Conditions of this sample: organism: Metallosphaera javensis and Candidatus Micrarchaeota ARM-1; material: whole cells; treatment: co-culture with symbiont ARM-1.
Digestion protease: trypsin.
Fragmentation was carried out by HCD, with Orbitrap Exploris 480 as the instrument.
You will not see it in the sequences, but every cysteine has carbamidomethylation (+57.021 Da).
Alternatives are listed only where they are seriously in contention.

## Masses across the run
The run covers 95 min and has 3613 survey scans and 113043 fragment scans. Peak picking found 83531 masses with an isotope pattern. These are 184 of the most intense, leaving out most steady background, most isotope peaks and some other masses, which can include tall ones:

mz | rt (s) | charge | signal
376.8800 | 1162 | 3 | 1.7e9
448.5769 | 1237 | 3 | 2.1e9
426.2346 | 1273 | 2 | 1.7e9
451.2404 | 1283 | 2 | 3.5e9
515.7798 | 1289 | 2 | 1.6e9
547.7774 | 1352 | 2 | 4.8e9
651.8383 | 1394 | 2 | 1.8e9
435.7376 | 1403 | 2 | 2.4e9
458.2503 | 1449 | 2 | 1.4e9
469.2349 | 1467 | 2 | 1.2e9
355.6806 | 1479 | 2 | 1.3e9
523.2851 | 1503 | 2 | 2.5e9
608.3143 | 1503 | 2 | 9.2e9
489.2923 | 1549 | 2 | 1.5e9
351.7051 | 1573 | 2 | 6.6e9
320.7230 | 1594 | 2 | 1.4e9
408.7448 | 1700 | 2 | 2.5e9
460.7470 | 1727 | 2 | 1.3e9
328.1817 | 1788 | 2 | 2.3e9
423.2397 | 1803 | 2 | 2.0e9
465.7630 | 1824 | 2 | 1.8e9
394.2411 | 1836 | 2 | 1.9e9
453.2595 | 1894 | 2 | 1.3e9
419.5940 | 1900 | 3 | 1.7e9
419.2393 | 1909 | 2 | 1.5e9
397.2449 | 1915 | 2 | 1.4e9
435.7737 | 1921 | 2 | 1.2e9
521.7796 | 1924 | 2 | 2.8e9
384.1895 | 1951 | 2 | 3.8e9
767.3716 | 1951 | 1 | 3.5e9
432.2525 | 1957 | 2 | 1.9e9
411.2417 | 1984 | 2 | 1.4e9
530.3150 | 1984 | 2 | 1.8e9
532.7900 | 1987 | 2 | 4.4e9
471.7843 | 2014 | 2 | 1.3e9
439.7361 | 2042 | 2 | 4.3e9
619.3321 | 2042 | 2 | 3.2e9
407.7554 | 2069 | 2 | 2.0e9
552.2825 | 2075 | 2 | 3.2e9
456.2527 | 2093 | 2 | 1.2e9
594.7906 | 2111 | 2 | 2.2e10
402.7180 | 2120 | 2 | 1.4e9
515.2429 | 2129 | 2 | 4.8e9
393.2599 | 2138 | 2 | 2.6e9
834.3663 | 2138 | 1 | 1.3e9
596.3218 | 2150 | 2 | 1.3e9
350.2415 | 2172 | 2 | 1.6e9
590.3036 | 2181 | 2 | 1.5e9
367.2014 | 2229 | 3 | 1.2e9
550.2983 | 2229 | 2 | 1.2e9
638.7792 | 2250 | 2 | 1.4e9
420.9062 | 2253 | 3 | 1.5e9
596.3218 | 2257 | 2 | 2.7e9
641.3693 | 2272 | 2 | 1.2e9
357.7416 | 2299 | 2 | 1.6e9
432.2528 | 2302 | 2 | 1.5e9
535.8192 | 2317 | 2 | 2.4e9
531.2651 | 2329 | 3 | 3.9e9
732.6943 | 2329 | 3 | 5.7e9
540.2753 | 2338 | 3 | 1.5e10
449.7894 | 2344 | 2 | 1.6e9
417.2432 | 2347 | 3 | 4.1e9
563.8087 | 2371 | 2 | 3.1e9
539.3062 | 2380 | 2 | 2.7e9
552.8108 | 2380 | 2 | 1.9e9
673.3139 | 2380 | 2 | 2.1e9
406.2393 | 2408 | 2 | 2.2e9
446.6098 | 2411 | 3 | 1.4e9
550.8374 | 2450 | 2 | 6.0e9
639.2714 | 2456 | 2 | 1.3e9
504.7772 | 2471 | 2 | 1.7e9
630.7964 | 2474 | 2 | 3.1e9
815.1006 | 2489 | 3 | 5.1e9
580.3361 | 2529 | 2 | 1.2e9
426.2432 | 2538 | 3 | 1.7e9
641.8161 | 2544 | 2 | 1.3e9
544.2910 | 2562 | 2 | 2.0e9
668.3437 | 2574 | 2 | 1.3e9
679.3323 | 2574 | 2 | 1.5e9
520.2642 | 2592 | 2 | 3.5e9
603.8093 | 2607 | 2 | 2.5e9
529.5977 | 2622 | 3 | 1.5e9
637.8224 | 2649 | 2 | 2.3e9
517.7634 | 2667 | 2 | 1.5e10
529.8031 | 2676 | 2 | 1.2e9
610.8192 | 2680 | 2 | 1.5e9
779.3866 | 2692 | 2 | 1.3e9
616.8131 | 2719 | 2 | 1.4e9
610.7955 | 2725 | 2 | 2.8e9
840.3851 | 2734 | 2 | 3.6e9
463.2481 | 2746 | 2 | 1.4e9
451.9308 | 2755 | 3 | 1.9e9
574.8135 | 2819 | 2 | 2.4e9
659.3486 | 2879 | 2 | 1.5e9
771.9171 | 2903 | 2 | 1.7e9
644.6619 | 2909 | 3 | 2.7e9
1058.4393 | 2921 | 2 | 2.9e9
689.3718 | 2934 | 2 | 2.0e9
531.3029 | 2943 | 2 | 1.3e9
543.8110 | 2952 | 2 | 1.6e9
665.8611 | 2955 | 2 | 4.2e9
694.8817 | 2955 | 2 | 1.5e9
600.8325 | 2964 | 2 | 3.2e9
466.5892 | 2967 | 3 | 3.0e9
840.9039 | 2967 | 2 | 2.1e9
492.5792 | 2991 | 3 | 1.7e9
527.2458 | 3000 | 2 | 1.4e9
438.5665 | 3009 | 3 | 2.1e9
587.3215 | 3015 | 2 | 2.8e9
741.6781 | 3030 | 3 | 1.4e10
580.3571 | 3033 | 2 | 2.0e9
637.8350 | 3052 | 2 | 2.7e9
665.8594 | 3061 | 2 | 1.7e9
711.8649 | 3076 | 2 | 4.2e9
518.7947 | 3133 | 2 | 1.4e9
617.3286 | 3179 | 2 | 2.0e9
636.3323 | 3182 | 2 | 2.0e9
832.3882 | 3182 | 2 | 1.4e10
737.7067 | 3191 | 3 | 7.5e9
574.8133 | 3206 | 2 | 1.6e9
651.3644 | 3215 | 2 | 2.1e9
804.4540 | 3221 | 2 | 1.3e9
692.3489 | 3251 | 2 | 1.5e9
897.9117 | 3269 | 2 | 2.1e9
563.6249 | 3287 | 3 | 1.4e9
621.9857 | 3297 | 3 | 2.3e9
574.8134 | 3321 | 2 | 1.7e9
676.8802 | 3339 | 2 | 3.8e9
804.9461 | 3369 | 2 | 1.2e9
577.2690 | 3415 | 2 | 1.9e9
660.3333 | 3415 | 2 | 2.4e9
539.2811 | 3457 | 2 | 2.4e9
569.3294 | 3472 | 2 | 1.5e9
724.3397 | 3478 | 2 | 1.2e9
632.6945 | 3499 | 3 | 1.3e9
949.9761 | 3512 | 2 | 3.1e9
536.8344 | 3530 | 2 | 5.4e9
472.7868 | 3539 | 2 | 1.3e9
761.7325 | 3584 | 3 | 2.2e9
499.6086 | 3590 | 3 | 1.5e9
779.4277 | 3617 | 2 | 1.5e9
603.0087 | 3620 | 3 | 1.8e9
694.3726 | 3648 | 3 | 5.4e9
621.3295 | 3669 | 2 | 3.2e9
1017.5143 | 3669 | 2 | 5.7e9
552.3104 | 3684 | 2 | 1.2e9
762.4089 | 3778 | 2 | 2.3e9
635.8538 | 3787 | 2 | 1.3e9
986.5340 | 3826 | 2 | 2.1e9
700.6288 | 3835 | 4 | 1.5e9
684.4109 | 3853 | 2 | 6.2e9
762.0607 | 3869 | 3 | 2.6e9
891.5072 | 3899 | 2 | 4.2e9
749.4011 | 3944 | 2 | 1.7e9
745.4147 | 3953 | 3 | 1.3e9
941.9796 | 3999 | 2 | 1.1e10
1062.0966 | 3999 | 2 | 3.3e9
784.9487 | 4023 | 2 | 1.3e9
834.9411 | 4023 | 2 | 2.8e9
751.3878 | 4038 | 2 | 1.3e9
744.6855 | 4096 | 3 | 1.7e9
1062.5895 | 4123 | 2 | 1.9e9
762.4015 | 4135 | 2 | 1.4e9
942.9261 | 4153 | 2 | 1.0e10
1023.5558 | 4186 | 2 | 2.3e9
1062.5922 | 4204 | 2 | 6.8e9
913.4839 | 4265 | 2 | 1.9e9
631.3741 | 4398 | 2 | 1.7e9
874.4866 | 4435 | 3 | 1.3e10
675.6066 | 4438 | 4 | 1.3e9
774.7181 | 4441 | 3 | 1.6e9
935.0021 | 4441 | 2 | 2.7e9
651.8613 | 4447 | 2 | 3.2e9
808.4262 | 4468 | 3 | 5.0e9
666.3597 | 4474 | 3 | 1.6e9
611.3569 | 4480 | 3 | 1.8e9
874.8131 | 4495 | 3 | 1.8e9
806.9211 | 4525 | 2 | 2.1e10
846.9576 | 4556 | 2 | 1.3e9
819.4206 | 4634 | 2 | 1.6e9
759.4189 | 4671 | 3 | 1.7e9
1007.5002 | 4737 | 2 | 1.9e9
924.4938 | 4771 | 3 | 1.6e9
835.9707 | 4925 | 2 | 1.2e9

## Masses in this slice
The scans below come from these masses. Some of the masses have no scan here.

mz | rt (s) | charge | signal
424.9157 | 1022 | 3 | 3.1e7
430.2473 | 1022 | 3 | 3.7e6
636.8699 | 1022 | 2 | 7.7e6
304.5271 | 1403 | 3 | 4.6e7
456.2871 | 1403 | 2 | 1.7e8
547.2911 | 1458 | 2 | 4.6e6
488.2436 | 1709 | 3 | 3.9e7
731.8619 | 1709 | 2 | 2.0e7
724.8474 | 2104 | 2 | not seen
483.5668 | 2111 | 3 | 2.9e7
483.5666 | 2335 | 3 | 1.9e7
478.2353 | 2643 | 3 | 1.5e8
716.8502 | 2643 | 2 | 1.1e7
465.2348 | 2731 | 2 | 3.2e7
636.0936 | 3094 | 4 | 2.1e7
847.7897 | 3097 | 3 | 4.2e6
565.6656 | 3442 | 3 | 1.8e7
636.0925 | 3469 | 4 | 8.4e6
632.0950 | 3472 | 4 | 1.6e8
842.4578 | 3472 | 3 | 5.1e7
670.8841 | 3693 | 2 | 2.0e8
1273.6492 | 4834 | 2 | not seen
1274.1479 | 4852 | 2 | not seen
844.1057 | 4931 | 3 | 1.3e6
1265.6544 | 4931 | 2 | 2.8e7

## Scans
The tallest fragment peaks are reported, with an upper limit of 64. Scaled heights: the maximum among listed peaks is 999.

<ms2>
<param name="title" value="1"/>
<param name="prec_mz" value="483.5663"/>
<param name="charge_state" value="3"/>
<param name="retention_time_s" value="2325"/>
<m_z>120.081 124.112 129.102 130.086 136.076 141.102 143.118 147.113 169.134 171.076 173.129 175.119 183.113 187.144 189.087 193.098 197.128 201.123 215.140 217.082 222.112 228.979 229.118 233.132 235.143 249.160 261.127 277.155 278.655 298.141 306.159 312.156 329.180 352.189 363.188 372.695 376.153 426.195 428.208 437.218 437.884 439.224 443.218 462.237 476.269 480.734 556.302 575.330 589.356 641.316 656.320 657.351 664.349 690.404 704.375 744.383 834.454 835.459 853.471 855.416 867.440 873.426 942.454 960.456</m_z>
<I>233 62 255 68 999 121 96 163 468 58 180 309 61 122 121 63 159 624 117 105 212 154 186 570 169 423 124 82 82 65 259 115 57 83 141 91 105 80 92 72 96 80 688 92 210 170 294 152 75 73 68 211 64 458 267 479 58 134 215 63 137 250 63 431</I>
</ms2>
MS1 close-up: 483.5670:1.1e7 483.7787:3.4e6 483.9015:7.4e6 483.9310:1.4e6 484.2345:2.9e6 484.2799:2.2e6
Fragment annotation:
175.119 → y_1
306.159 → y_2
443.218 → y_3
222.112 → y_3++
556.302 → y_4
278.655 → y_4++
657.351 → y_5
329.180 → y_5++
744.383 → y_6
372.695 → y_6++
873.426 → y_7
437.218 → y_7++
960.456 → y_8
480.734 → y_8++
261.127 → b_2
376.153 → b_3
426.195 → y_3-NH3
855.416 → y_7-H2O
428.208 → y_7-H2O++
942.454 → y_8-H2O
197.128 → b_2-CH4SO
312.156 → b_3-CH4SO
641.316 → b_6-CH4SO
233.132 → a_2
462.237 → prec-CH4SO+++
Top hit: M[+15.9949]LDLSESTIHMR
Probability correct: 99%
Next best: none in contention
Probable second peptide in the scan: IYTILSEK (2+, m/z 483.78): y_1 147.113, b_2 277.155, y_3 363.188, y_4 476.269, y_5 589.356, y_6 690.404, y_7 853.471

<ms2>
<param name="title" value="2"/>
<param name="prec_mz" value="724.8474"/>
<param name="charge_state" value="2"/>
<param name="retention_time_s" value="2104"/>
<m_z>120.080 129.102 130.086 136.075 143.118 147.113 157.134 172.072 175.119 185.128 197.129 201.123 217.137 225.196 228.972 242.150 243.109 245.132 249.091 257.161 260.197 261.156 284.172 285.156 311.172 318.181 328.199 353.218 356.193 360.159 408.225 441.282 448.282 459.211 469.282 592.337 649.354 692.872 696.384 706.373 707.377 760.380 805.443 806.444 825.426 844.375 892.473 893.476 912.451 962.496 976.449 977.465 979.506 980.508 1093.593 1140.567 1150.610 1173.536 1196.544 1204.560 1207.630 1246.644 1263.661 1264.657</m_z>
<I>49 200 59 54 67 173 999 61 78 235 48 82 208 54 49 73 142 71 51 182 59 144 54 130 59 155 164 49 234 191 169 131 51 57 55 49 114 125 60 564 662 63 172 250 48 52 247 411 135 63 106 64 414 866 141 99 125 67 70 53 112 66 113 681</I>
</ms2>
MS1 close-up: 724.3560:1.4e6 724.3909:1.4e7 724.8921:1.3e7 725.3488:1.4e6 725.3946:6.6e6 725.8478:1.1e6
Fragment annotation:
175.119 → y_1
459.211 → y_3
760.380 → y_6
976.449 → y_8
1204.560 → y_10
245.132 → b_2
360.159 → b_3
825.426 → y_7-CH4SO
912.451 → y_8-CH4SO
1140.567 → y_10-CH4SO
217.137 → a_2
Top hit: MLDLSESTIHM[+15.9949]R
Probability correct: 90%
Next best: none in contention
Probable second peptide in the scan: AIGGGLSSVGGGSSTIK (2+, m/z 724.39): y_1 147.113, b_2 185.128, b_3 242.150, y_2 260.197, b_5 356.193, y_7 649.354, y_8 706.373, y_9 805.443, y_10 892.473, y_11 979.506, y_15 1263.661

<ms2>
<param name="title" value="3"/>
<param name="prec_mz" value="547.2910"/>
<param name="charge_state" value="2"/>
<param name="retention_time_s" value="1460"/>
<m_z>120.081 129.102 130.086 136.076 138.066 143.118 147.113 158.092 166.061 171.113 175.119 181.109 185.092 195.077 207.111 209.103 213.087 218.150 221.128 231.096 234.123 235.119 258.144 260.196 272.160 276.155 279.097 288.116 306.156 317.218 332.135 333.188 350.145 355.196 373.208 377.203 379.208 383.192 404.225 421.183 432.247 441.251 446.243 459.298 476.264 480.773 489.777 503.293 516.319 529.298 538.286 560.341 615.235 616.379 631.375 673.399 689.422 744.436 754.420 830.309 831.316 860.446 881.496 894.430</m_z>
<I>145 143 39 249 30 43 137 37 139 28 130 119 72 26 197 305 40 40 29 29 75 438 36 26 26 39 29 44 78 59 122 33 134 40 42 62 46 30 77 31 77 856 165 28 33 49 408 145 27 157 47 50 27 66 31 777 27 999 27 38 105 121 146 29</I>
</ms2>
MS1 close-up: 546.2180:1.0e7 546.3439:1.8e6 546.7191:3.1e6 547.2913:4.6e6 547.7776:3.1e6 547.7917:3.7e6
Fragment annotation:
175.119 → y_1
333.188 → y_3
404.225 → y_4
503.293 → y_5
616.379 → y_6
673.399 → y_7
744.436 → y_8
881.496 → y_9
441.251 → y_9++
489.777 → y_10++
213.087 → b_2
350.145 → b_3
421.183 → b_4
158.092 → y_1-NH3
432.247 → y_9-H2O++
480.773 → y_10-H2O++
195.077 → b_2-H2O
332.135 → b_3-H2O
185.092 → a_2
538.286 → prec-H2O++
143.118 → int(GL-CO)
171.113 → int(GL)
181.109 → int(HA-CO)
209.103 → int(HA)
235.119 → int(PH)
272.160 → int(VAT)
306.156 → int(PHA)
379.208 → int(HAGL)
476.264 → int(PHAGL)
Top hit: DPHAGLVATGR
Probability correct: 99%
Next best: none in contention

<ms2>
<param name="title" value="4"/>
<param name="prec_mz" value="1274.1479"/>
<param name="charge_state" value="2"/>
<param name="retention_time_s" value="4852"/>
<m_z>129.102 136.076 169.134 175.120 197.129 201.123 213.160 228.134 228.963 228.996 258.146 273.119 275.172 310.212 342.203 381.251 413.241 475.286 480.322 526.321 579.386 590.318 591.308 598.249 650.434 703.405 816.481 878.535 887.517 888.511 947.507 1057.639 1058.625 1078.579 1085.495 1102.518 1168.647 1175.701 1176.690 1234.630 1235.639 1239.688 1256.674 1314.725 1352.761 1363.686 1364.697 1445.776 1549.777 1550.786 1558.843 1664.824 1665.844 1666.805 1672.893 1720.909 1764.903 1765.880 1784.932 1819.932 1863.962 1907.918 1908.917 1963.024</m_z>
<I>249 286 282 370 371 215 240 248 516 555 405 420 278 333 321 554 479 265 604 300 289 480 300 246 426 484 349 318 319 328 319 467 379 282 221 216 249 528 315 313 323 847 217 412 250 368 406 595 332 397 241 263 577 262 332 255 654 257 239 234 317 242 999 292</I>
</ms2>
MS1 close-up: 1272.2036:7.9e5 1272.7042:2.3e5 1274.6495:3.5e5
Fragment annotation:
275.172 → y_2
475.286 → y_4
590.318 → y_5
703.405 → y_6
816.481 → y_7
887.517 → y_8
1057.639 → y_10
1314.725 → y_12
1445.776 → y_13
1558.843 → y_14
1672.893 → y_15
1819.932 → y_16
273.119 → b_3
1102.518 → b_10
129.102 → y_1-H2O
258.146 → y_2-NH3
1168.647 → y_11-NH3
598.249 → b_6-NH3
1085.495 → b_10-NH3
342.203 → int(LLD)
413.241 → int(ALLD)
Top hit: SGQLDNLM[+15.9949]NLMQ[+0.9840]QGLALLDTVQK
Probability correct: 70%
Next best: SGQLDNLM[+15.9949]NLMQQ[+0.9840]GLALLDTVQK [25%]

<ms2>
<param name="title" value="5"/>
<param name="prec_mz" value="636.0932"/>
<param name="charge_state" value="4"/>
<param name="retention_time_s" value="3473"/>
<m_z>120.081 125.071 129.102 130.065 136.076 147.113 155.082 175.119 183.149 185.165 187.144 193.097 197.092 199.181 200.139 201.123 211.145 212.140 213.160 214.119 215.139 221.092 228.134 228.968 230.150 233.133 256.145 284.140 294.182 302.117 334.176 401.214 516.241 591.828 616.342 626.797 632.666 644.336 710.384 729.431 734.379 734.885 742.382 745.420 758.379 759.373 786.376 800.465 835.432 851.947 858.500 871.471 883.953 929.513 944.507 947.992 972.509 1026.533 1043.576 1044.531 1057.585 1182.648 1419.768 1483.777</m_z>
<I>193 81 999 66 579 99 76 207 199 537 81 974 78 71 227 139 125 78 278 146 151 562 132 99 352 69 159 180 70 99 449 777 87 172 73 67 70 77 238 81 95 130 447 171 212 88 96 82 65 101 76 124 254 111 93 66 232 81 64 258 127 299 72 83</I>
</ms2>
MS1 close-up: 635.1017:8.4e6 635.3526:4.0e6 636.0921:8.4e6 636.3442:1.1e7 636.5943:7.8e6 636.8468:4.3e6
Fragment annotation:
175.119 → y_1
401.214 → y_3
516.241 → y_4
644.336 → y_5
758.379 → y_6
871.471 → y_7
972.509 → y_8
1182.648 → y_10
591.828 → y_10++
742.382 → y_13++
883.953 → y_15++
947.992 → y_16++
221.092 → b_2
334.176 → b_3
1419.768 → y_13-CH4SO
710.384 → y_13-CH4SO++
851.947 → y_15-CH4SO++
193.097 → a_2
155.082 → int(PG)
183.149 → int(PL-CO)
185.165 → int(LV-CO)
187.144 → int(IT-CO)
200.139 → int(IN-CO)
211.145 → int(PL)
212.140 → int(TK-H2O)
213.160 → int(LV)
215.139 → int(IT)
228.134 → int(IN)
230.150 → int(TK)
256.145 → int(PW-CO)
284.140 → int(PW)
302.117 → int(PGM[+15.9949])
136.076 → Imm-Y
Top hit: GYLVITKPWPGM[+15.9949]PLTINKDPER
Probability correct: 98%
Next best: none in contention

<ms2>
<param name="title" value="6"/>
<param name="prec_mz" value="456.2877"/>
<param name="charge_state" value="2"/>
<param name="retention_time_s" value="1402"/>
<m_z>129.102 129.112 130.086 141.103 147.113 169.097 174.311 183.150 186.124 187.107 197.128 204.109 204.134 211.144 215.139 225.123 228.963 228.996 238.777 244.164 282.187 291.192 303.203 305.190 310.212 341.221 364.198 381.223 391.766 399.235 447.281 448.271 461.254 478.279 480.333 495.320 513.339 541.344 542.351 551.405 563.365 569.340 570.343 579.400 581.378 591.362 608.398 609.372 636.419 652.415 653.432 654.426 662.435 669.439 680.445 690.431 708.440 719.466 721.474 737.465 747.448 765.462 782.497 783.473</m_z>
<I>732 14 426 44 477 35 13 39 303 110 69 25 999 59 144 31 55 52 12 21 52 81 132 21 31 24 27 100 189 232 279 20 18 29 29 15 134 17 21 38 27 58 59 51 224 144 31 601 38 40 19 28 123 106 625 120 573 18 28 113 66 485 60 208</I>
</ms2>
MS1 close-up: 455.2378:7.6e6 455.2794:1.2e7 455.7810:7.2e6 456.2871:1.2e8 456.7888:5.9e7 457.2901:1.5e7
Fragment annotation:
147.113 → y_1
204.134 → y_2
303.203 → y_3
513.339 → y_5
669.439 → y_6
391.766 → y_7++
399.235 → b_3
609.372 → b_5
305.190 → b_5++
708.440 → b_6
765.462 → b_7
129.102 → y_1-H2O
130.086 → y_1-NH3
186.124 → y_2-H2O
187.107 → y_2-NH3
652.415 → y_6-NH3
225.123 → b_2-H2O
381.223 → b_3-H2O
478.279 → b_4-H2O
591.362 → b_5-H2O
690.431 → b_6-H2O
747.448 → b_7-H2O
215.139 → a_2
581.378 → a_5
680.445 → a_6
737.465 → a_7
447.281 → prec-H2O++
183.150 → int(PL-CO)
211.144 → int(PL)
310.212 → int(PLV)
129.112 → Imm-R
Top hit: ELRPLVGK
Probability correct: 99%
Next best: none in contention

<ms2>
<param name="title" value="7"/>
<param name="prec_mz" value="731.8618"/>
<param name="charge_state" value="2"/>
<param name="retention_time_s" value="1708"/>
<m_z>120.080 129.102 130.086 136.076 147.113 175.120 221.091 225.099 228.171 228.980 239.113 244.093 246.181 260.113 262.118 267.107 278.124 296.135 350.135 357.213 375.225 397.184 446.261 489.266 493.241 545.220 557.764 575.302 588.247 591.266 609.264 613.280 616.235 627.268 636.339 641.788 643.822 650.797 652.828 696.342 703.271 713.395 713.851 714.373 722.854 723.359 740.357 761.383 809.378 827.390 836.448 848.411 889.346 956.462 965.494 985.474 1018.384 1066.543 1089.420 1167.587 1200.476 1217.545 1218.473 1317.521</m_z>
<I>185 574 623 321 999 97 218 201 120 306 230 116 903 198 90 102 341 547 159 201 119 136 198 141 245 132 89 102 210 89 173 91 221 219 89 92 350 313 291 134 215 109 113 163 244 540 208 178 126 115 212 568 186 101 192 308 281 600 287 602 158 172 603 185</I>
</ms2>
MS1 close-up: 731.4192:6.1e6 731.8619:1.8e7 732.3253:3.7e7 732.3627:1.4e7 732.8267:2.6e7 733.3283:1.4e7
Fragment annotation:
147.113 → y_1
246.181 → y_2
375.225 → y_3
489.266 → y_4
636.339 → y_5
723.359 → y_6
836.448 → y_7
965.494 → y_8
1066.543 → y_9
1167.587 → y_10
652.828 → y_11++
696.342 → y_12++
296.135 → b_3
397.184 → b_4
627.268 → b_6
740.357 → b_7
827.390 → b_8
1217.545 → b_11
129.102 → y_1-H2O
130.086 → y_1-NH3
228.171 → y_2-H2O
357.213 → y_3-H2O
643.822 → y_11-H2O++
278.124 → b_3-H2O
809.378 → b_8-H2O
722.854 → prec-H2O++
225.099 → int(SH)
239.113 → int(HT)
244.093 → int(NE)
262.118 → int(FN)
120.080 → Imm-F
Top hit: ASHTTEISFNEVK
Probability correct: 99%
Next best: none in contention

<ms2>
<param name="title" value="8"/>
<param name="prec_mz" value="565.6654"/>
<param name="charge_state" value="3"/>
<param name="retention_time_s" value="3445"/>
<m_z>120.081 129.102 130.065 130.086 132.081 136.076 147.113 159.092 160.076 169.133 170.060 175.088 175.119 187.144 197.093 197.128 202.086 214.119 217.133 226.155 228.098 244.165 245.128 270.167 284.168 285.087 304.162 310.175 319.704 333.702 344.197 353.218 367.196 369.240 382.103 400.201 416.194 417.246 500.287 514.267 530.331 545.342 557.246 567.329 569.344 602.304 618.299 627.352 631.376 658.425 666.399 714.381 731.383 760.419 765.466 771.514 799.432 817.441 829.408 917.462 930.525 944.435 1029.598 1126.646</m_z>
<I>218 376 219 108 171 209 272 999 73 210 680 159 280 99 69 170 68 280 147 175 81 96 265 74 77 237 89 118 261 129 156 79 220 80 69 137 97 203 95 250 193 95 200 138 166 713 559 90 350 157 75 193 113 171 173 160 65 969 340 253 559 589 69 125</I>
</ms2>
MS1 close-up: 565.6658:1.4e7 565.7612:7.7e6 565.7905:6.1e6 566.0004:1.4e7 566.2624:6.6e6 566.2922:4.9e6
Fragment annotation:
175.119 → y_1
304.162 → y_2
417.246 → y_3
530.331 → y_4
631.376 → y_5
760.419 → y_6
817.441 → y_7
930.525 → y_8
1029.598 → y_9
1126.646 → y_10
226.155 → b_2
569.344 → b_5
666.399 → b_6
333.702 → b_6++
765.466 → b_7
799.432 → y_7-H2O
344.197 → int(PFV)
120.081 → Imm-F
Top hit: PKPFVPVLGETLIER
Probability correct: 99%
Next best: none in contention

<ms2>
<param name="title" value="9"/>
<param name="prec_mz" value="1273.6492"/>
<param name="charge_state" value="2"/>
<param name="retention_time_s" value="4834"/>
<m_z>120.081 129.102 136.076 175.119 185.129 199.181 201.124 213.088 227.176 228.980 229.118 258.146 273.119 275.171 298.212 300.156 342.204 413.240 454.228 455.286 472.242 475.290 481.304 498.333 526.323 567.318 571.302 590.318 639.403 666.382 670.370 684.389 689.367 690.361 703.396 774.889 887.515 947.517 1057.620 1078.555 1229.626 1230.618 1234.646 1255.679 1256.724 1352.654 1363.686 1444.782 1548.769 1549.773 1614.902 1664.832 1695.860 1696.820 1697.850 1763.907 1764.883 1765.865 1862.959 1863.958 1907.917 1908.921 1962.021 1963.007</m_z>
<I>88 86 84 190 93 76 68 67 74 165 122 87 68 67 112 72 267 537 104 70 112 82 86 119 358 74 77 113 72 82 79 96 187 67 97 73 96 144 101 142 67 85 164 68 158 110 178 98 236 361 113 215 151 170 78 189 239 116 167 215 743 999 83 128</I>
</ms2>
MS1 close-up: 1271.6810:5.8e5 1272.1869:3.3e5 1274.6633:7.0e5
Fragment annotation:
275.171 → y_2
475.290 → y_4
590.318 → y_5
703.396 → y_6
887.515 → y_8
1057.620 → y_10
1444.782 → y_13
273.119 → b_3
129.102 → y_1-H2O
258.146 → y_2-NH3
Top hit: SGQLDNLM[+15.9949]NLMQQGLALLDTVQK
Probability correct: 85%
Next best: none in contention

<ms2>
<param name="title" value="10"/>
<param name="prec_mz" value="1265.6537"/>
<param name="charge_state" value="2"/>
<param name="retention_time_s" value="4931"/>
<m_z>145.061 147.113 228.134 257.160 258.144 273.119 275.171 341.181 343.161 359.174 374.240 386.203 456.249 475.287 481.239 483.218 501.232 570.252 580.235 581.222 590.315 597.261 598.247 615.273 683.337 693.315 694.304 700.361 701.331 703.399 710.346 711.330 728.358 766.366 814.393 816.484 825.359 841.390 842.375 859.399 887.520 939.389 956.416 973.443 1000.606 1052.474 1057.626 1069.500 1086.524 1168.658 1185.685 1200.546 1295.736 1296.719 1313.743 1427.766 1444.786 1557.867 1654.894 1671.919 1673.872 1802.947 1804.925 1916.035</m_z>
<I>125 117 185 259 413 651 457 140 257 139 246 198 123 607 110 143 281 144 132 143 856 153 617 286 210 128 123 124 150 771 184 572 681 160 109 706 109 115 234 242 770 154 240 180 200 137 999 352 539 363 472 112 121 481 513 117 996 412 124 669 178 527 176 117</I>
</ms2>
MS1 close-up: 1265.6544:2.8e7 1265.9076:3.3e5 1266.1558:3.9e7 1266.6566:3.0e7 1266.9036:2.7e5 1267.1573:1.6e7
Against scan 9, the neutral mass is about 15.99 Da lighter. Recurring here: that scan's b_3, y_2, y_4, y_5, y_6, y_8, y_10 and y_13.
Fragment annotation:
147.113 → y_1
275.171 → y_2
374.240 → y_3
475.287 → y_4
590.315 → y_5
703.399 → y_6
816.484 → y_7
887.520 → y_8
1000.606 → y_9
1057.626 → y_10
1185.685 → y_11
1313.743 → y_12
1444.786 → y_13
1557.867 → y_14
1671.919 → y_15
1802.947 → y_16
1916.035 → y_17
145.061 → b_2
273.119 → b_3
386.203 → b_4
501.232 → b_5
615.273 → b_6
728.358 → b_7
859.399 → b_8
973.443 → b_9
1086.524 → b_10
257.160 → y_2-H2O
258.144 → y_2-NH3
1168.658 → y_11-NH3
1295.736 → y_12-H2O
1296.719 → y_12-NH3
1427.766 → y_13-NH3
1654.894 → y_15-NH3
483.218 → b_5-H2O
597.261 → b_6-H2O
598.247 → b_6-NH3
710.346 → b_7-H2O
711.330 → b_7-NH3
841.390 → b_8-H2O
842.375 → b_8-NH3
956.416 → b_9-NH3
1069.500 → b_10-NH3
1200.546 → b_11-NH3
700.361 → a_7
228.134 → int(NL)
343.161 → int(LDN)
359.174 → int(NLM)
Top hit: SGQLDNLMNLMQQGLALLDTVQK
Probability correct: 99%
Next best: none in contention

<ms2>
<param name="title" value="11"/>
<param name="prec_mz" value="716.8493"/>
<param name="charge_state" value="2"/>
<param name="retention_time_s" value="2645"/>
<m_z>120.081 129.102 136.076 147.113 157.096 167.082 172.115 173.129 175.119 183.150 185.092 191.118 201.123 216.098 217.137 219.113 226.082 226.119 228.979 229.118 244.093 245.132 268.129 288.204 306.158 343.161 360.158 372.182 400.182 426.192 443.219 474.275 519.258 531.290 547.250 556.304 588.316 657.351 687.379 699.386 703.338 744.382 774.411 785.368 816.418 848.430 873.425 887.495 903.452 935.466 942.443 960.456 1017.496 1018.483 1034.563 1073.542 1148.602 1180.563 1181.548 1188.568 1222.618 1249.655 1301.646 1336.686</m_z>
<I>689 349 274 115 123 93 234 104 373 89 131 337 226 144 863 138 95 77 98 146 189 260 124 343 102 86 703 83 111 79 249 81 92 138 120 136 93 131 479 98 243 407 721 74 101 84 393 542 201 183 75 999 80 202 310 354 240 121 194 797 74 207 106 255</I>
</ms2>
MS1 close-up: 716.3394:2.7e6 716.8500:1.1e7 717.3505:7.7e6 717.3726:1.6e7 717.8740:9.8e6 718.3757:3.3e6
Compared with scan 1, the neutral mass is about 15.99 Da lighter. Shared peaks include that scan's y_1, y_2, y_3, y_4, y_5, y_6, y_7 and y_8. Shifted by that mass: that scan's b_2 to 245.132, b_3 to 360.158.
Fragment annotation:
175.119 → y_1
306.158 → y_2
443.219 → y_3
556.304 → y_4
657.351 → y_5
744.382 → y_6
873.425 → y_7
960.456 → y_8
1073.542 → y_9
1188.568 → y_10
1301.646 → y_11
245.132 → b_2
360.158 → b_3
426.192 → y_3-NH3
942.443 → y_8-H2O
217.137 → a_2
Top hit: MLDLSESTIHMR
Probability correct: 99%
Next best: none in contention

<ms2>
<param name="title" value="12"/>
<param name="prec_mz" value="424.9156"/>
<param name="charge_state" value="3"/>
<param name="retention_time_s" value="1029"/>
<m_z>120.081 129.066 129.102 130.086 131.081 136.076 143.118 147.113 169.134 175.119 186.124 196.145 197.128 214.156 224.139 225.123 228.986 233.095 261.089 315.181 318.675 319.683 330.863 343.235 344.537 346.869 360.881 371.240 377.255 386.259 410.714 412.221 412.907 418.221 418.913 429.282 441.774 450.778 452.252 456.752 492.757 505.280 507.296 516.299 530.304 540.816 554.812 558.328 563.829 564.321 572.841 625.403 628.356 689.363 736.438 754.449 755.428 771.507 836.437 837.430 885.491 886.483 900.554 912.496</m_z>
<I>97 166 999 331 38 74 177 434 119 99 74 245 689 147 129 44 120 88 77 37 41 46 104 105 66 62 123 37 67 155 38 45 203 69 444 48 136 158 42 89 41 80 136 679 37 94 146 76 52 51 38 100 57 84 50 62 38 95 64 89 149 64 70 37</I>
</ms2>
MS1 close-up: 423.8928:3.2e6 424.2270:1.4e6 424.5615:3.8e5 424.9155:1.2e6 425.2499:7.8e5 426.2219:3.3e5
Fragment annotation:
147.113 → y_1
343.235 → y_3
771.507 → y_7
386.259 → y_7++
900.554 → y_8
450.778 → y_8++
516.299 → y_9++
344.537 → y_9+++
572.841 → y_10++
563.829 → b_10++
129.102 → y_1-H2O
130.086 → y_1-NH3
377.255 → y_7-H2O++
441.774 → y_8-H2O++
507.296 → y_9-H2O++
564.321 → y_10-NH3++
224.139 → b_2-H2O
225.123 → b_2-NH3
912.496 → b_8-H2O
456.752 → b_8-H2O++
505.280 → b_9-H2O++
554.812 → b_10-H2O++
214.156 → a_2
418.913 → prec-H2O+++
169.134 → int(PV-CO)
197.128 → int(PV)
233.095 → int(ME-CO)
261.089 → int(ME)
429.282 → int(SAK[+14.0157]K)
Top hit: QIMESAK[+14.0157]KPVK
Probability correct: 45%
Next best: QIMESAKK[+14.0157]PVK [45%]

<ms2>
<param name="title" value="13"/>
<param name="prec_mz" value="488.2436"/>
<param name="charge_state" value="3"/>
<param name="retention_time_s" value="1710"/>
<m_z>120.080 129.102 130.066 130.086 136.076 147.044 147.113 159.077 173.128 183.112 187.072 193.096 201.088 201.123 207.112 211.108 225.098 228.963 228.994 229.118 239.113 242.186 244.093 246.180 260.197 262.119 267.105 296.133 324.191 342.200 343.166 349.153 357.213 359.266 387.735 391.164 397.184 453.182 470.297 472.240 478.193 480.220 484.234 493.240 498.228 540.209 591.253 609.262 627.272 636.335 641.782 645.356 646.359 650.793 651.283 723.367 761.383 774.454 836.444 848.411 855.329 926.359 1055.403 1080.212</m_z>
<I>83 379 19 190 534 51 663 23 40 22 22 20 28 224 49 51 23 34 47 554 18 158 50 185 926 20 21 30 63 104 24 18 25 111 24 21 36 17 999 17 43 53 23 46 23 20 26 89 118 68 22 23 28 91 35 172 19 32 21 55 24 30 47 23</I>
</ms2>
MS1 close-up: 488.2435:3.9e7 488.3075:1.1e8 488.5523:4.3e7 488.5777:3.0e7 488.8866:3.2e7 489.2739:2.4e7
Same neutral mass as scan 7, in a different charge state and at about the same time. The peaks in common include that scan's b_3, b_4, b_6, y_1, y_2, y_5, y_6 and y_7.
Fragment annotation:
147.113 → y_1
246.180 → y_2
636.335 → y_5
723.367 → y_6
836.444 → y_7
159.077 → b_2
296.133 → b_3
397.184 → b_4
498.228 → b_5
627.272 → b_6
129.102 → y_1-H2O
130.086 → y_1-NH3
357.213 → y_3-H2O
472.240 → y_4-NH3
480.220 → b_5-H2O
609.262 → b_6-H2O
349.153 → int(SFN)
478.193 → int(SFNE)
120.080 → Imm-F
Top hit: ASHTTEISFNEVK
Probability correct: 99%
Next best: none in contention

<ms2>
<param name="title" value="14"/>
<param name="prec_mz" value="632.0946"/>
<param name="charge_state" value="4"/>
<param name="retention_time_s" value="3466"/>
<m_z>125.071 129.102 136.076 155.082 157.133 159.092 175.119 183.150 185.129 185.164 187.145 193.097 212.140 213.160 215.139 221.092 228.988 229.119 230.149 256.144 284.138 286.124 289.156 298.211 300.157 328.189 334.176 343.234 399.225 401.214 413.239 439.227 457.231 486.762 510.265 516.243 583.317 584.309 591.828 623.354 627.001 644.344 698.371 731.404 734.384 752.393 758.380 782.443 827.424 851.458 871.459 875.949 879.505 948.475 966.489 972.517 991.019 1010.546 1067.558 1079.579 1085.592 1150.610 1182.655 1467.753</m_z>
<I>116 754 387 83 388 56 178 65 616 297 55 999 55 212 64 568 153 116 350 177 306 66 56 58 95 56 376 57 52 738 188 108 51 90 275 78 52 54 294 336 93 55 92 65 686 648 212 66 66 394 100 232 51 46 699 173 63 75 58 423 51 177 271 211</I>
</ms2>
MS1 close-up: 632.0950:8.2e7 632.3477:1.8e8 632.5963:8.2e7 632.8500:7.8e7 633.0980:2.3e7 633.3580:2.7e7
Relative to scan 5, the neutral mass is about 15.99 Da lighter. Recurring here: scan 5's y_3, y_4, y_5, y_6, y_7, y_8, y_10 and y_10++. Moved by the same mass, divided by the ion's charge: that scan's y_13++ to 734.384, y_15++ to 875.949.
Fragment annotation:
175.119 → y_1
401.214 → y_3
516.243 → y_4
644.344 → y_5
758.380 → y_6
871.459 → y_7
972.517 → y_8
486.762 → y_8++
1085.592 → y_9
1182.655 → y_10
591.828 → y_10++
1467.753 → y_13
734.384 → y_13++
827.424 → y_14++
875.949 → y_15++
584.309 → y_15+++
627.001 → y_16+++
698.371 → y_18+++
731.404 → y_19+++
221.092 → b_2
334.176 → b_3
583.317 → y_10-NH3++
193.097 → a_2
155.082 → int(PG)
185.164 → int(LV-CO)
187.145 → int(IT-CO)
212.140 → int(TK-H2O)
213.160 → int(LV)
215.139 → int(IT)
230.149 → int(TK)
256.144 → int(PW-CO)
284.138 → int(PW)
286.124 → int(PGM)
343.234 → int(ITK)
136.076 → Imm-Y
159.092 → Imm-W
Top hit: GYLVITKPWPGMPLTINKDPER
Probability correct: 99%
Next best: none in contention

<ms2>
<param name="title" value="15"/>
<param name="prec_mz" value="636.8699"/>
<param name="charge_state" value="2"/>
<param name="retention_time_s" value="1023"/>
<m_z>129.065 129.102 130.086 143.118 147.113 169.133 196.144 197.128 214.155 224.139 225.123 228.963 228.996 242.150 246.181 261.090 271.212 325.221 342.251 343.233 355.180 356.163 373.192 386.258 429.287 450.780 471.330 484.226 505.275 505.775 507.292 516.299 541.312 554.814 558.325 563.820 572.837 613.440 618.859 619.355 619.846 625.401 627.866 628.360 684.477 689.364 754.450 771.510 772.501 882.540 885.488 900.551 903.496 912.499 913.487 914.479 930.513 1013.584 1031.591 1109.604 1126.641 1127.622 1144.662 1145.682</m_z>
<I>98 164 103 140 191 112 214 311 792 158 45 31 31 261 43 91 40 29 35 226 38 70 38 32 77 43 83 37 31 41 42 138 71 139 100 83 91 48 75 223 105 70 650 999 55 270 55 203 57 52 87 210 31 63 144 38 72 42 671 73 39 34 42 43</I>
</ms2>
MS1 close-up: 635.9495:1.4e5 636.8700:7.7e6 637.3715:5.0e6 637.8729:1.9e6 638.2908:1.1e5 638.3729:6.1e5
Fragment annotation:
147.113 → y_1
246.181 → y_2
343.233 → y_3
471.330 → y_4
613.440 → y_5
684.477 → y_6
771.510 → y_7
386.258 → y_7++
900.551 → y_8
450.780 → y_8++
1031.591 → y_9
516.299 → y_9++
572.837 → y_10++
242.150 → b_2
373.192 → b_3
930.513 → b_8
1126.641 → b_10
563.820 → b_10++
129.102 → y_1-H2O
130.086 → y_1-NH3
325.221 → y_3-H2O
882.540 → y_8-H2O
1013.584 → y_9-H2O
507.292 → y_9-H2O++
224.139 → b_2-H2O
225.123 → b_2-NH3
355.180 → b_3-H2O
356.163 → b_3-NH3
484.226 → b_4-H2O
912.499 → b_8-H2O
913.487 → b_8-NH3
505.275 → b_9-H2O++
505.775 → b_9-NH3++
1109.604 → b_10-NH3
554.814 → b_10-H2O++
214.155 → a_2
627.866 → prec-H2O++
628.360 → prec-NH3++
169.133 → int(PV-CO)
197.128 → int(PV)
261.090 → int(ME)
271.212 → int(K[+14.0157]K)
342.251 → int(AK[+14.0157]K)
Top hit: QIMESAK[+14.0157]KPVK
Probability correct: 90%
Next best: none in contention

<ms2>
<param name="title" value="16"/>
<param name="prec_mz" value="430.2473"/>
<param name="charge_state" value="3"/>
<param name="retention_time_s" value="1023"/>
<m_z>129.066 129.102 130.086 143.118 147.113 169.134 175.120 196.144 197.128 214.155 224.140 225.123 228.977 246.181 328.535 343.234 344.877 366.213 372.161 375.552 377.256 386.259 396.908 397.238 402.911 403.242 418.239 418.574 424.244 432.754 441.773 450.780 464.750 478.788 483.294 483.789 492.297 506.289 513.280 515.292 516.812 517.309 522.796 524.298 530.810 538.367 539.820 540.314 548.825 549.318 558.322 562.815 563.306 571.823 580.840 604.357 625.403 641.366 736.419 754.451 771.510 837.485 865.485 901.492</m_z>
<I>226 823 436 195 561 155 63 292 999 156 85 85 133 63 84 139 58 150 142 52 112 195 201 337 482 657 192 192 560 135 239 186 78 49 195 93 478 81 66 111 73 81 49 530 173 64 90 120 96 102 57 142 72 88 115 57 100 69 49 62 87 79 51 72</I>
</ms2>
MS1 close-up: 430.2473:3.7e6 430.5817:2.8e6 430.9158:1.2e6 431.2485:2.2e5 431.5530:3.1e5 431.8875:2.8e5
Fragment annotation:
147.113 → y_1
246.181 → y_2
343.234 → y_3
771.510 → y_7
386.259 → y_7++
450.780 → y_8++
524.298 → y_9++
580.840 → y_10++
129.102 → y_1-H2O
130.086 → y_1-NH3
377.256 → y_7-H2O++
441.773 → y_8-H2O++
492.297 → y_9-CH4SO++
515.292 → y_9-H2O++
224.140 → b_2-H2O
225.123 → b_2-NH3
372.161 → b_3-NH3
464.750 → b_8-H2O++
513.280 → b_9-H2O++
562.815 → b_10-H2O++
563.306 → b_10-NH3++
214.155 → a_2
424.244 → prec-H2O+++
Top hit: QIM[+15.9949]ESAK[+14.0157]KPVK
Probability correct: 45%
Next best: QIM[+15.9949]ESAKK[+14.0157]PVK [45%]

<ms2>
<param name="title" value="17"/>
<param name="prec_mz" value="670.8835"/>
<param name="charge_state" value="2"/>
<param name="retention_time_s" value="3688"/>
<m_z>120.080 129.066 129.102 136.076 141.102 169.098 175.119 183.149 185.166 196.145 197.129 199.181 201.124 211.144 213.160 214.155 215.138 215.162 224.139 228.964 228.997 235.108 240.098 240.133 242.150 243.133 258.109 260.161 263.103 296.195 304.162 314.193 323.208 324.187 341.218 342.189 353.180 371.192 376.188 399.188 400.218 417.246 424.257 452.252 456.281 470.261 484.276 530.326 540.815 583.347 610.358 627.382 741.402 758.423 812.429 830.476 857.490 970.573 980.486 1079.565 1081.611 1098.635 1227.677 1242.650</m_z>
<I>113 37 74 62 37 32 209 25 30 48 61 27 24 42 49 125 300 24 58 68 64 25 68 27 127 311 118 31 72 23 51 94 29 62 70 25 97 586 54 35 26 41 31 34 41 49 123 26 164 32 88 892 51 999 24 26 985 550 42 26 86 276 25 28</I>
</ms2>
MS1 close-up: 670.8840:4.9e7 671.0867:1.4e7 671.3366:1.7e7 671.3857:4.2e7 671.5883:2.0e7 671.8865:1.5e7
Fragment annotation: -
Top hit: not identified

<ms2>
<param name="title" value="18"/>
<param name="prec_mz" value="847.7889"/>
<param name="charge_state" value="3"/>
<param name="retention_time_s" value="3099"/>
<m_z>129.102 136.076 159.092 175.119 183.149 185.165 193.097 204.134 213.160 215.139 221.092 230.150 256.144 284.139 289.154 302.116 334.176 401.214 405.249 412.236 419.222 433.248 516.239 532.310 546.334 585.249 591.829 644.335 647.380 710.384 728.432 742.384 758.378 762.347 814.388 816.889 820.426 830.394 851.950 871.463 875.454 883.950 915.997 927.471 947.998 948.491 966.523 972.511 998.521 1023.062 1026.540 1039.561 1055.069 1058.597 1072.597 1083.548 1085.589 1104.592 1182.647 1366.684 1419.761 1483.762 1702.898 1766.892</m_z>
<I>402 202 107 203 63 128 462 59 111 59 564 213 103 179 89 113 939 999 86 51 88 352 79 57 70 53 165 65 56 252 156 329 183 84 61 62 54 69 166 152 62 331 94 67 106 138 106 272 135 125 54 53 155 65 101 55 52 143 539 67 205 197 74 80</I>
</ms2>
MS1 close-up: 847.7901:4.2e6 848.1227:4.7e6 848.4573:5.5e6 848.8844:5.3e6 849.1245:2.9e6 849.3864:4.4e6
Same neutral mass as scan 5, at another charge, but 6 min earlier. Recurring here: that scan's y_6, y_7, y_8, y_10, y_10++, y_13++, y_15++ and y_16++.
Fragment annotation:
175.119 → y_1
401.214 → y_3
516.239 → y_4
644.335 → y_5
758.378 → y_6
871.463 → y_7
972.511 → y_8
1085.589 → y_9
1182.647 → y_10
591.829 → y_10++
1483.762 → y_13
742.384 → y_13++
1766.892 → y_15
883.950 → y_15++
947.998 → y_16++
998.521 → y_17++
1055.069 → y_18++
1104.592 → y_19++
221.092 → b_2
334.176 → b_3
433.248 → b_4
546.334 → b_5
647.380 → b_6
1058.597 → b_9
1419.761 → y_13-CH4SO
710.384 → y_13-CH4SO++
1702.898 → y_15-CH4SO
851.950 → y_15-CH4SO++
915.997 → y_16-CH4SO++
966.523 → y_17-CH4SO++
1023.062 → y_18-CH4SO++
1072.597 → y_19-CH4SO++
193.097 → a_2
405.249 → a_4
185.165 → int(LV-CO)
213.160 → int(LV)
215.139 → int(IT)
230.150 → int(TK)
256.144 → int(PW-CO)
284.139 → int(PW)
302.116 → int(PGM[+15.9949])
412.236 → int(KPW)
585.249 → int(PWPGM[+15.9949])
136.076 → Imm-Y
159.092 → Imm-W
Top hit: GYLVITKPWPGM[+15.9949]PLTINKDPER
Probability correct: 99%
Next best: none in contention

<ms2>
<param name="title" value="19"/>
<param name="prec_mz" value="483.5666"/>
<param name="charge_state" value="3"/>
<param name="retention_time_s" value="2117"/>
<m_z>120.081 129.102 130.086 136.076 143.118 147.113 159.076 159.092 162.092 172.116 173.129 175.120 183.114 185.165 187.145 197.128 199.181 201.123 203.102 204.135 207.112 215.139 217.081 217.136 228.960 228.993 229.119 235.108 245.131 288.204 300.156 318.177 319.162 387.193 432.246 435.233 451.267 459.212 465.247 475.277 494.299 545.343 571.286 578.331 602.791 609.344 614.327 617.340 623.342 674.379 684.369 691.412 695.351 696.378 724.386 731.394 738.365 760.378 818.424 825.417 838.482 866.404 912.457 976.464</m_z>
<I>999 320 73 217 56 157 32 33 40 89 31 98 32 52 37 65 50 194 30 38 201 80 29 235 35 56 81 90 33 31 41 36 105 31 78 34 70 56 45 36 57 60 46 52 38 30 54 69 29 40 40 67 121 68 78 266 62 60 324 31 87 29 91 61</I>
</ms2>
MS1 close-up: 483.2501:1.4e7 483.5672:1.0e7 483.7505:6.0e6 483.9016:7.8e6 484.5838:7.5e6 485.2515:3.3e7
The same neutral mass as scan 2, in a different charge state and at about the same time. The peaks in common include that scan's b_2, y_1, y_3, y_6 and y_8.
Fragment annotation:
175.120 → y_1
459.212 → y_3
760.378 → y_6
976.464 → y_8
602.791 → y_10++
245.131 → b_2
609.344 → y_5-CH4SO
696.378 → y_6-CH4SO
912.457 → y_8-CH4SO
217.136 → a_2
Top hit: MLDLSESTIHM[+15.9949]R
Probability correct: 90%
Next best: none in contention

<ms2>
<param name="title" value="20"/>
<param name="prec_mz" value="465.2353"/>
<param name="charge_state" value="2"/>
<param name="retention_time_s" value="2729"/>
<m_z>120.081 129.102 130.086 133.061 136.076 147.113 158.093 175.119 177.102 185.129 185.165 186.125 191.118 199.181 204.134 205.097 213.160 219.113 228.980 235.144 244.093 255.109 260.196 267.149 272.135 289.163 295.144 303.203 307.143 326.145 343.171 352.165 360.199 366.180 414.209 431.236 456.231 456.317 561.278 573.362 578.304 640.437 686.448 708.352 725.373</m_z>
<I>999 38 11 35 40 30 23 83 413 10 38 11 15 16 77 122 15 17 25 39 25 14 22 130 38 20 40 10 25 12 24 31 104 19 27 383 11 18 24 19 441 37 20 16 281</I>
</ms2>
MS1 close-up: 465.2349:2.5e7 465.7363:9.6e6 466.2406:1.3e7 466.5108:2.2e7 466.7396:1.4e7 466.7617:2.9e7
Fragment annotation:
175.119 → y_1
289.163 → y_2
360.199 → y_3
431.236 → y_4
578.304 → y_5
725.373 → y_6
205.097 → b_2
352.165 → b_3
158.093 → y_1-NH3
272.135 → y_2-NH3
343.171 → y_3-NH3
414.209 → y_4-NH3
561.278 → y_5-NH3
708.352 → y_6-NH3
177.102 → a_2
456.231 → prec-H2O++
191.118 → int(FA-CO)
219.113 → int(FA)
267.149 → int(FF-CO)
295.144 → int(FF)
366.180 → int(FFA)
120.081 → Imm-F
Top hit: GFFFAANR
Probability correct: 99%
Next best: none in contention

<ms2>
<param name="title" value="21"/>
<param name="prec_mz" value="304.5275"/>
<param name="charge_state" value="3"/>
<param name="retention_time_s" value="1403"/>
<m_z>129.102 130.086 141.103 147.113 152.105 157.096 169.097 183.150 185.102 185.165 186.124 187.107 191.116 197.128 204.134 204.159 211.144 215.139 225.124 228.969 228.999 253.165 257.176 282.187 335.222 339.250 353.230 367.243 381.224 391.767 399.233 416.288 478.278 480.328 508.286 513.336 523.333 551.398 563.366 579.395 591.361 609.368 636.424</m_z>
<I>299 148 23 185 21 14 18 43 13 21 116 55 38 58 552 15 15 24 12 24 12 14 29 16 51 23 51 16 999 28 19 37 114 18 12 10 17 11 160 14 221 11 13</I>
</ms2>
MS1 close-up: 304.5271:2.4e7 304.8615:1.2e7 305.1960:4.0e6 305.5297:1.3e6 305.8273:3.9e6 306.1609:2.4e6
Same neutral mass as scan 6, at another charge and at about the same time. The peaks in common include that scan's b_3, b_5, y_1, y_2, y_5 and y_7++.
Fragment annotation:
147.113 → y_1
204.134 → y_2
152.105 → y_3++
416.288 → y_4
513.336 → y_5
257.176 → y_5++
335.222 → y_6++
391.767 → y_7++
399.233 → b_3
609.368 → b_5
129.102 → y_1-H2O
130.086 → y_1-NH3
186.124 → y_2-H2O
187.107 → y_2-NH3
225.124 → b_2-H2O
381.224 → b_3-H2O
191.116 → b_3-H2O++
478.278 → b_4-H2O
591.361 → b_5-H2O
215.139 → a_2
157.096 → int(VG)
183.150 → int(PL-CO)
211.144 → int(PL)
367.243 → int(LRP)
480.328 → int(LRPL)
Top hit: ELRPLVGK
Probability correct: 99%
Next best: none in contention

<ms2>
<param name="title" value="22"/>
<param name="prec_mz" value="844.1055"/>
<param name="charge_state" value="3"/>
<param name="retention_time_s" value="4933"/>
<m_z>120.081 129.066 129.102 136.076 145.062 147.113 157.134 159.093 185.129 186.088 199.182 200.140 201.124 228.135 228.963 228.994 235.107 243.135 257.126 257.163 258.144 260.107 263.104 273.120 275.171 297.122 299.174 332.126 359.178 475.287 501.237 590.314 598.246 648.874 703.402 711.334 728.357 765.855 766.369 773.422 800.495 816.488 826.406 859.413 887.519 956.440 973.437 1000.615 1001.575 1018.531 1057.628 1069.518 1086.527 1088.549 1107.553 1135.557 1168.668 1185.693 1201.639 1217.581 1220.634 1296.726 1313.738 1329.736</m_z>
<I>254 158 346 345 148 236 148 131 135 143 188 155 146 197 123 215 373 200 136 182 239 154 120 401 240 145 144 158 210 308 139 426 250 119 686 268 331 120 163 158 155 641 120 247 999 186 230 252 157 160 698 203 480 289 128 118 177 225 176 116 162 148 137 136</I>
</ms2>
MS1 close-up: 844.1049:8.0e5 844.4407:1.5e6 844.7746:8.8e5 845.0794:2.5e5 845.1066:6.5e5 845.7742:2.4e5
Same neutral mass as scan 10, at another charge and at about the same time. Shared peaks include that scan's y_5, y_6, y_7, y_8, y_9, y_10, y_11 and y_12.
Fragment annotation:
147.113 → y_1
275.171 → y_2
475.287 → y_4
590.314 → y_5
703.402 → y_6
816.488 → y_7
887.519 → y_8
1000.615 → y_9
1057.628 → y_10
1185.693 → y_11
1313.738 → y_12
145.062 → b_2
273.120 → b_3
501.237 → b_5
728.357 → b_7
859.413 → b_8
973.437 → b_9
1086.527 → b_10
1217.581 → b_11
129.102 → y_1-H2O
257.163 → y_2-H2O
258.144 → y_2-NH3
1168.668 → y_11-NH3
1296.726 → y_12-NH3
648.874 → y_12-NH3++
598.246 → b_6-NH3
711.334 → b_7-NH3
1069.518 → b_10-NH3
157.134 → int(LA-CO)
185.129 → int(LA)
186.088 → int(GQ)
200.140 → int(NL-CO)
201.124 → int(TV)
228.135 → int(NL)
257.126 → int(QQ)
260.107 → int(MQ)
299.174 → int(GQL)
359.178 → int(NLM)
Top hit: SGQLDNLMNLMQQGLALLDTVQK
Probability correct: 99%
Next best: none in contention

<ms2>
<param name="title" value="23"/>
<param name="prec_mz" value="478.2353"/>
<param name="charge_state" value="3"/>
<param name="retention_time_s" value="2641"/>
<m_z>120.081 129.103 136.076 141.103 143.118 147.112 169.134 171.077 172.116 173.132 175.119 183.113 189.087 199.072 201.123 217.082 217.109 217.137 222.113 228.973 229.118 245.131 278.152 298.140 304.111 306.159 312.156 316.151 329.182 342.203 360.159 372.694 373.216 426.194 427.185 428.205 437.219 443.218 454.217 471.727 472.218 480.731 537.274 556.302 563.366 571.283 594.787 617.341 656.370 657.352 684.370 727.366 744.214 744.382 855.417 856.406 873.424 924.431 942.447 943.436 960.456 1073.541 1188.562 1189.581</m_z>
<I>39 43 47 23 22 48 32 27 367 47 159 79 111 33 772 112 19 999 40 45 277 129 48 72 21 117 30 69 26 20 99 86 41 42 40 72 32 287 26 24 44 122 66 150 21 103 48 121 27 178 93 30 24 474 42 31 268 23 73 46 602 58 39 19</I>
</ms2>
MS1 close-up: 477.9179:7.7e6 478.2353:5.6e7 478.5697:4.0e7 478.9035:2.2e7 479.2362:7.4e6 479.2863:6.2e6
The same neutral mass as scan 11, in a different charge state and at about the same time. Recurring here: scan 11's y_3, y_4, y_5, y_6, y_7, y_8, y_9 and y_10.
Fragment annotation:
175.119 → y_1
306.159 → y_2
443.218 → y_3
222.113 → y_3++
556.302 → y_4
657.352 → y_5
329.182 → y_5++
744.382 → y_6
372.694 → y_6++
873.424 → y_7
437.219 → y_7++
960.456 → y_8
480.731 → y_8++
1073.541 → y_9
537.274 → y_9++
1188.562 → y_10
594.787 → y_10++
245.131 → b_2
360.159 → b_3
426.194 → y_3-NH3
855.417 → y_7-H2O
856.406 → y_7-NH3
942.447 → y_8-H2O
943.436 → y_8-NH3
471.727 → y_8-H2O++
472.218 → y_8-NH3++
217.137 → a_2
171.077 → int(ST-H2O)
183.113 → int(LS-H2O)
189.087 → int(ST)
199.072 → int(SE-H2O)
201.123 → int(LS)
217.082 → int(SE)
229.118 → int(LD)
298.140 → int(DLS-H2O)
304.111 → int(SES)
316.151 → int(DLS)
342.203 → int(LDL)
Top hit: MLDLSESTIHMR
Probability correct: 99%
Next best: none in contention

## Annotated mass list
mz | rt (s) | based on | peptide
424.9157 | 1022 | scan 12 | QIMESAK[+14.0157]KPVK (site uncertain)
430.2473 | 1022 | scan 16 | QIM[+15.9949]ESAK[+14.0157]KPVK (site uncertain)
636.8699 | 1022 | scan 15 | QIMESAK[+14.0157]KPVK
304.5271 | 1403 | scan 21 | ELRPLVGK
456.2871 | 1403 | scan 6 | ELRPLVGK
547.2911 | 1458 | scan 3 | DPHAGLVATGR
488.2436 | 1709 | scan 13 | ASHTTEISFNEVK
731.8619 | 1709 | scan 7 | ASHTTEISFNEVK
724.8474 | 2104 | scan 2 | MLDLSESTIHM[+15.9949]R
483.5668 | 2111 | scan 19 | MLDLSESTIHM[+15.9949]R
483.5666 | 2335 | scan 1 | M[+15.9949]LDLSESTIHMR
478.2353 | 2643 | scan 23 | MLDLSESTIHMR
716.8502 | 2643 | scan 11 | MLDLSESTIHMR
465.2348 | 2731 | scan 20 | GFFFAANR
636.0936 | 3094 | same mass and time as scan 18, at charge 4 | GYLVITKPWPGM[+15.9949]PLTINKDPER
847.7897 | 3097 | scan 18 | GYLVITKPWPGM[+15.9949]PLTINKDPER
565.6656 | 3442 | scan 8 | PKPFVPVLGETLIER
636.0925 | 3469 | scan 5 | GYLVITKPWPGM[+15.9949]PLTINKDPER
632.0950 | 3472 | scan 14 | GYLVITKPWPGMPLTINKDPER
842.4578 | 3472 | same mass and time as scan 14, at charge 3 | GYLVITKPWPGMPLTINKDPER
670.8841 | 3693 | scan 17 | unknown
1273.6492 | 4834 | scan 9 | SGQLDNLM[+15.9949]NLMQQGLALLDTVQK
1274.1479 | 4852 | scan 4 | SGQLDNLM[+15.9949]NLMQ[+0.9840]QGLALLDTVQK (site uncertain)
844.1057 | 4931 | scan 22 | SGQLDNLMNLMQQGLALLDTVQK
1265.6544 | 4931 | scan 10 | SGQLDNLMNLMQQGLALLDTVQK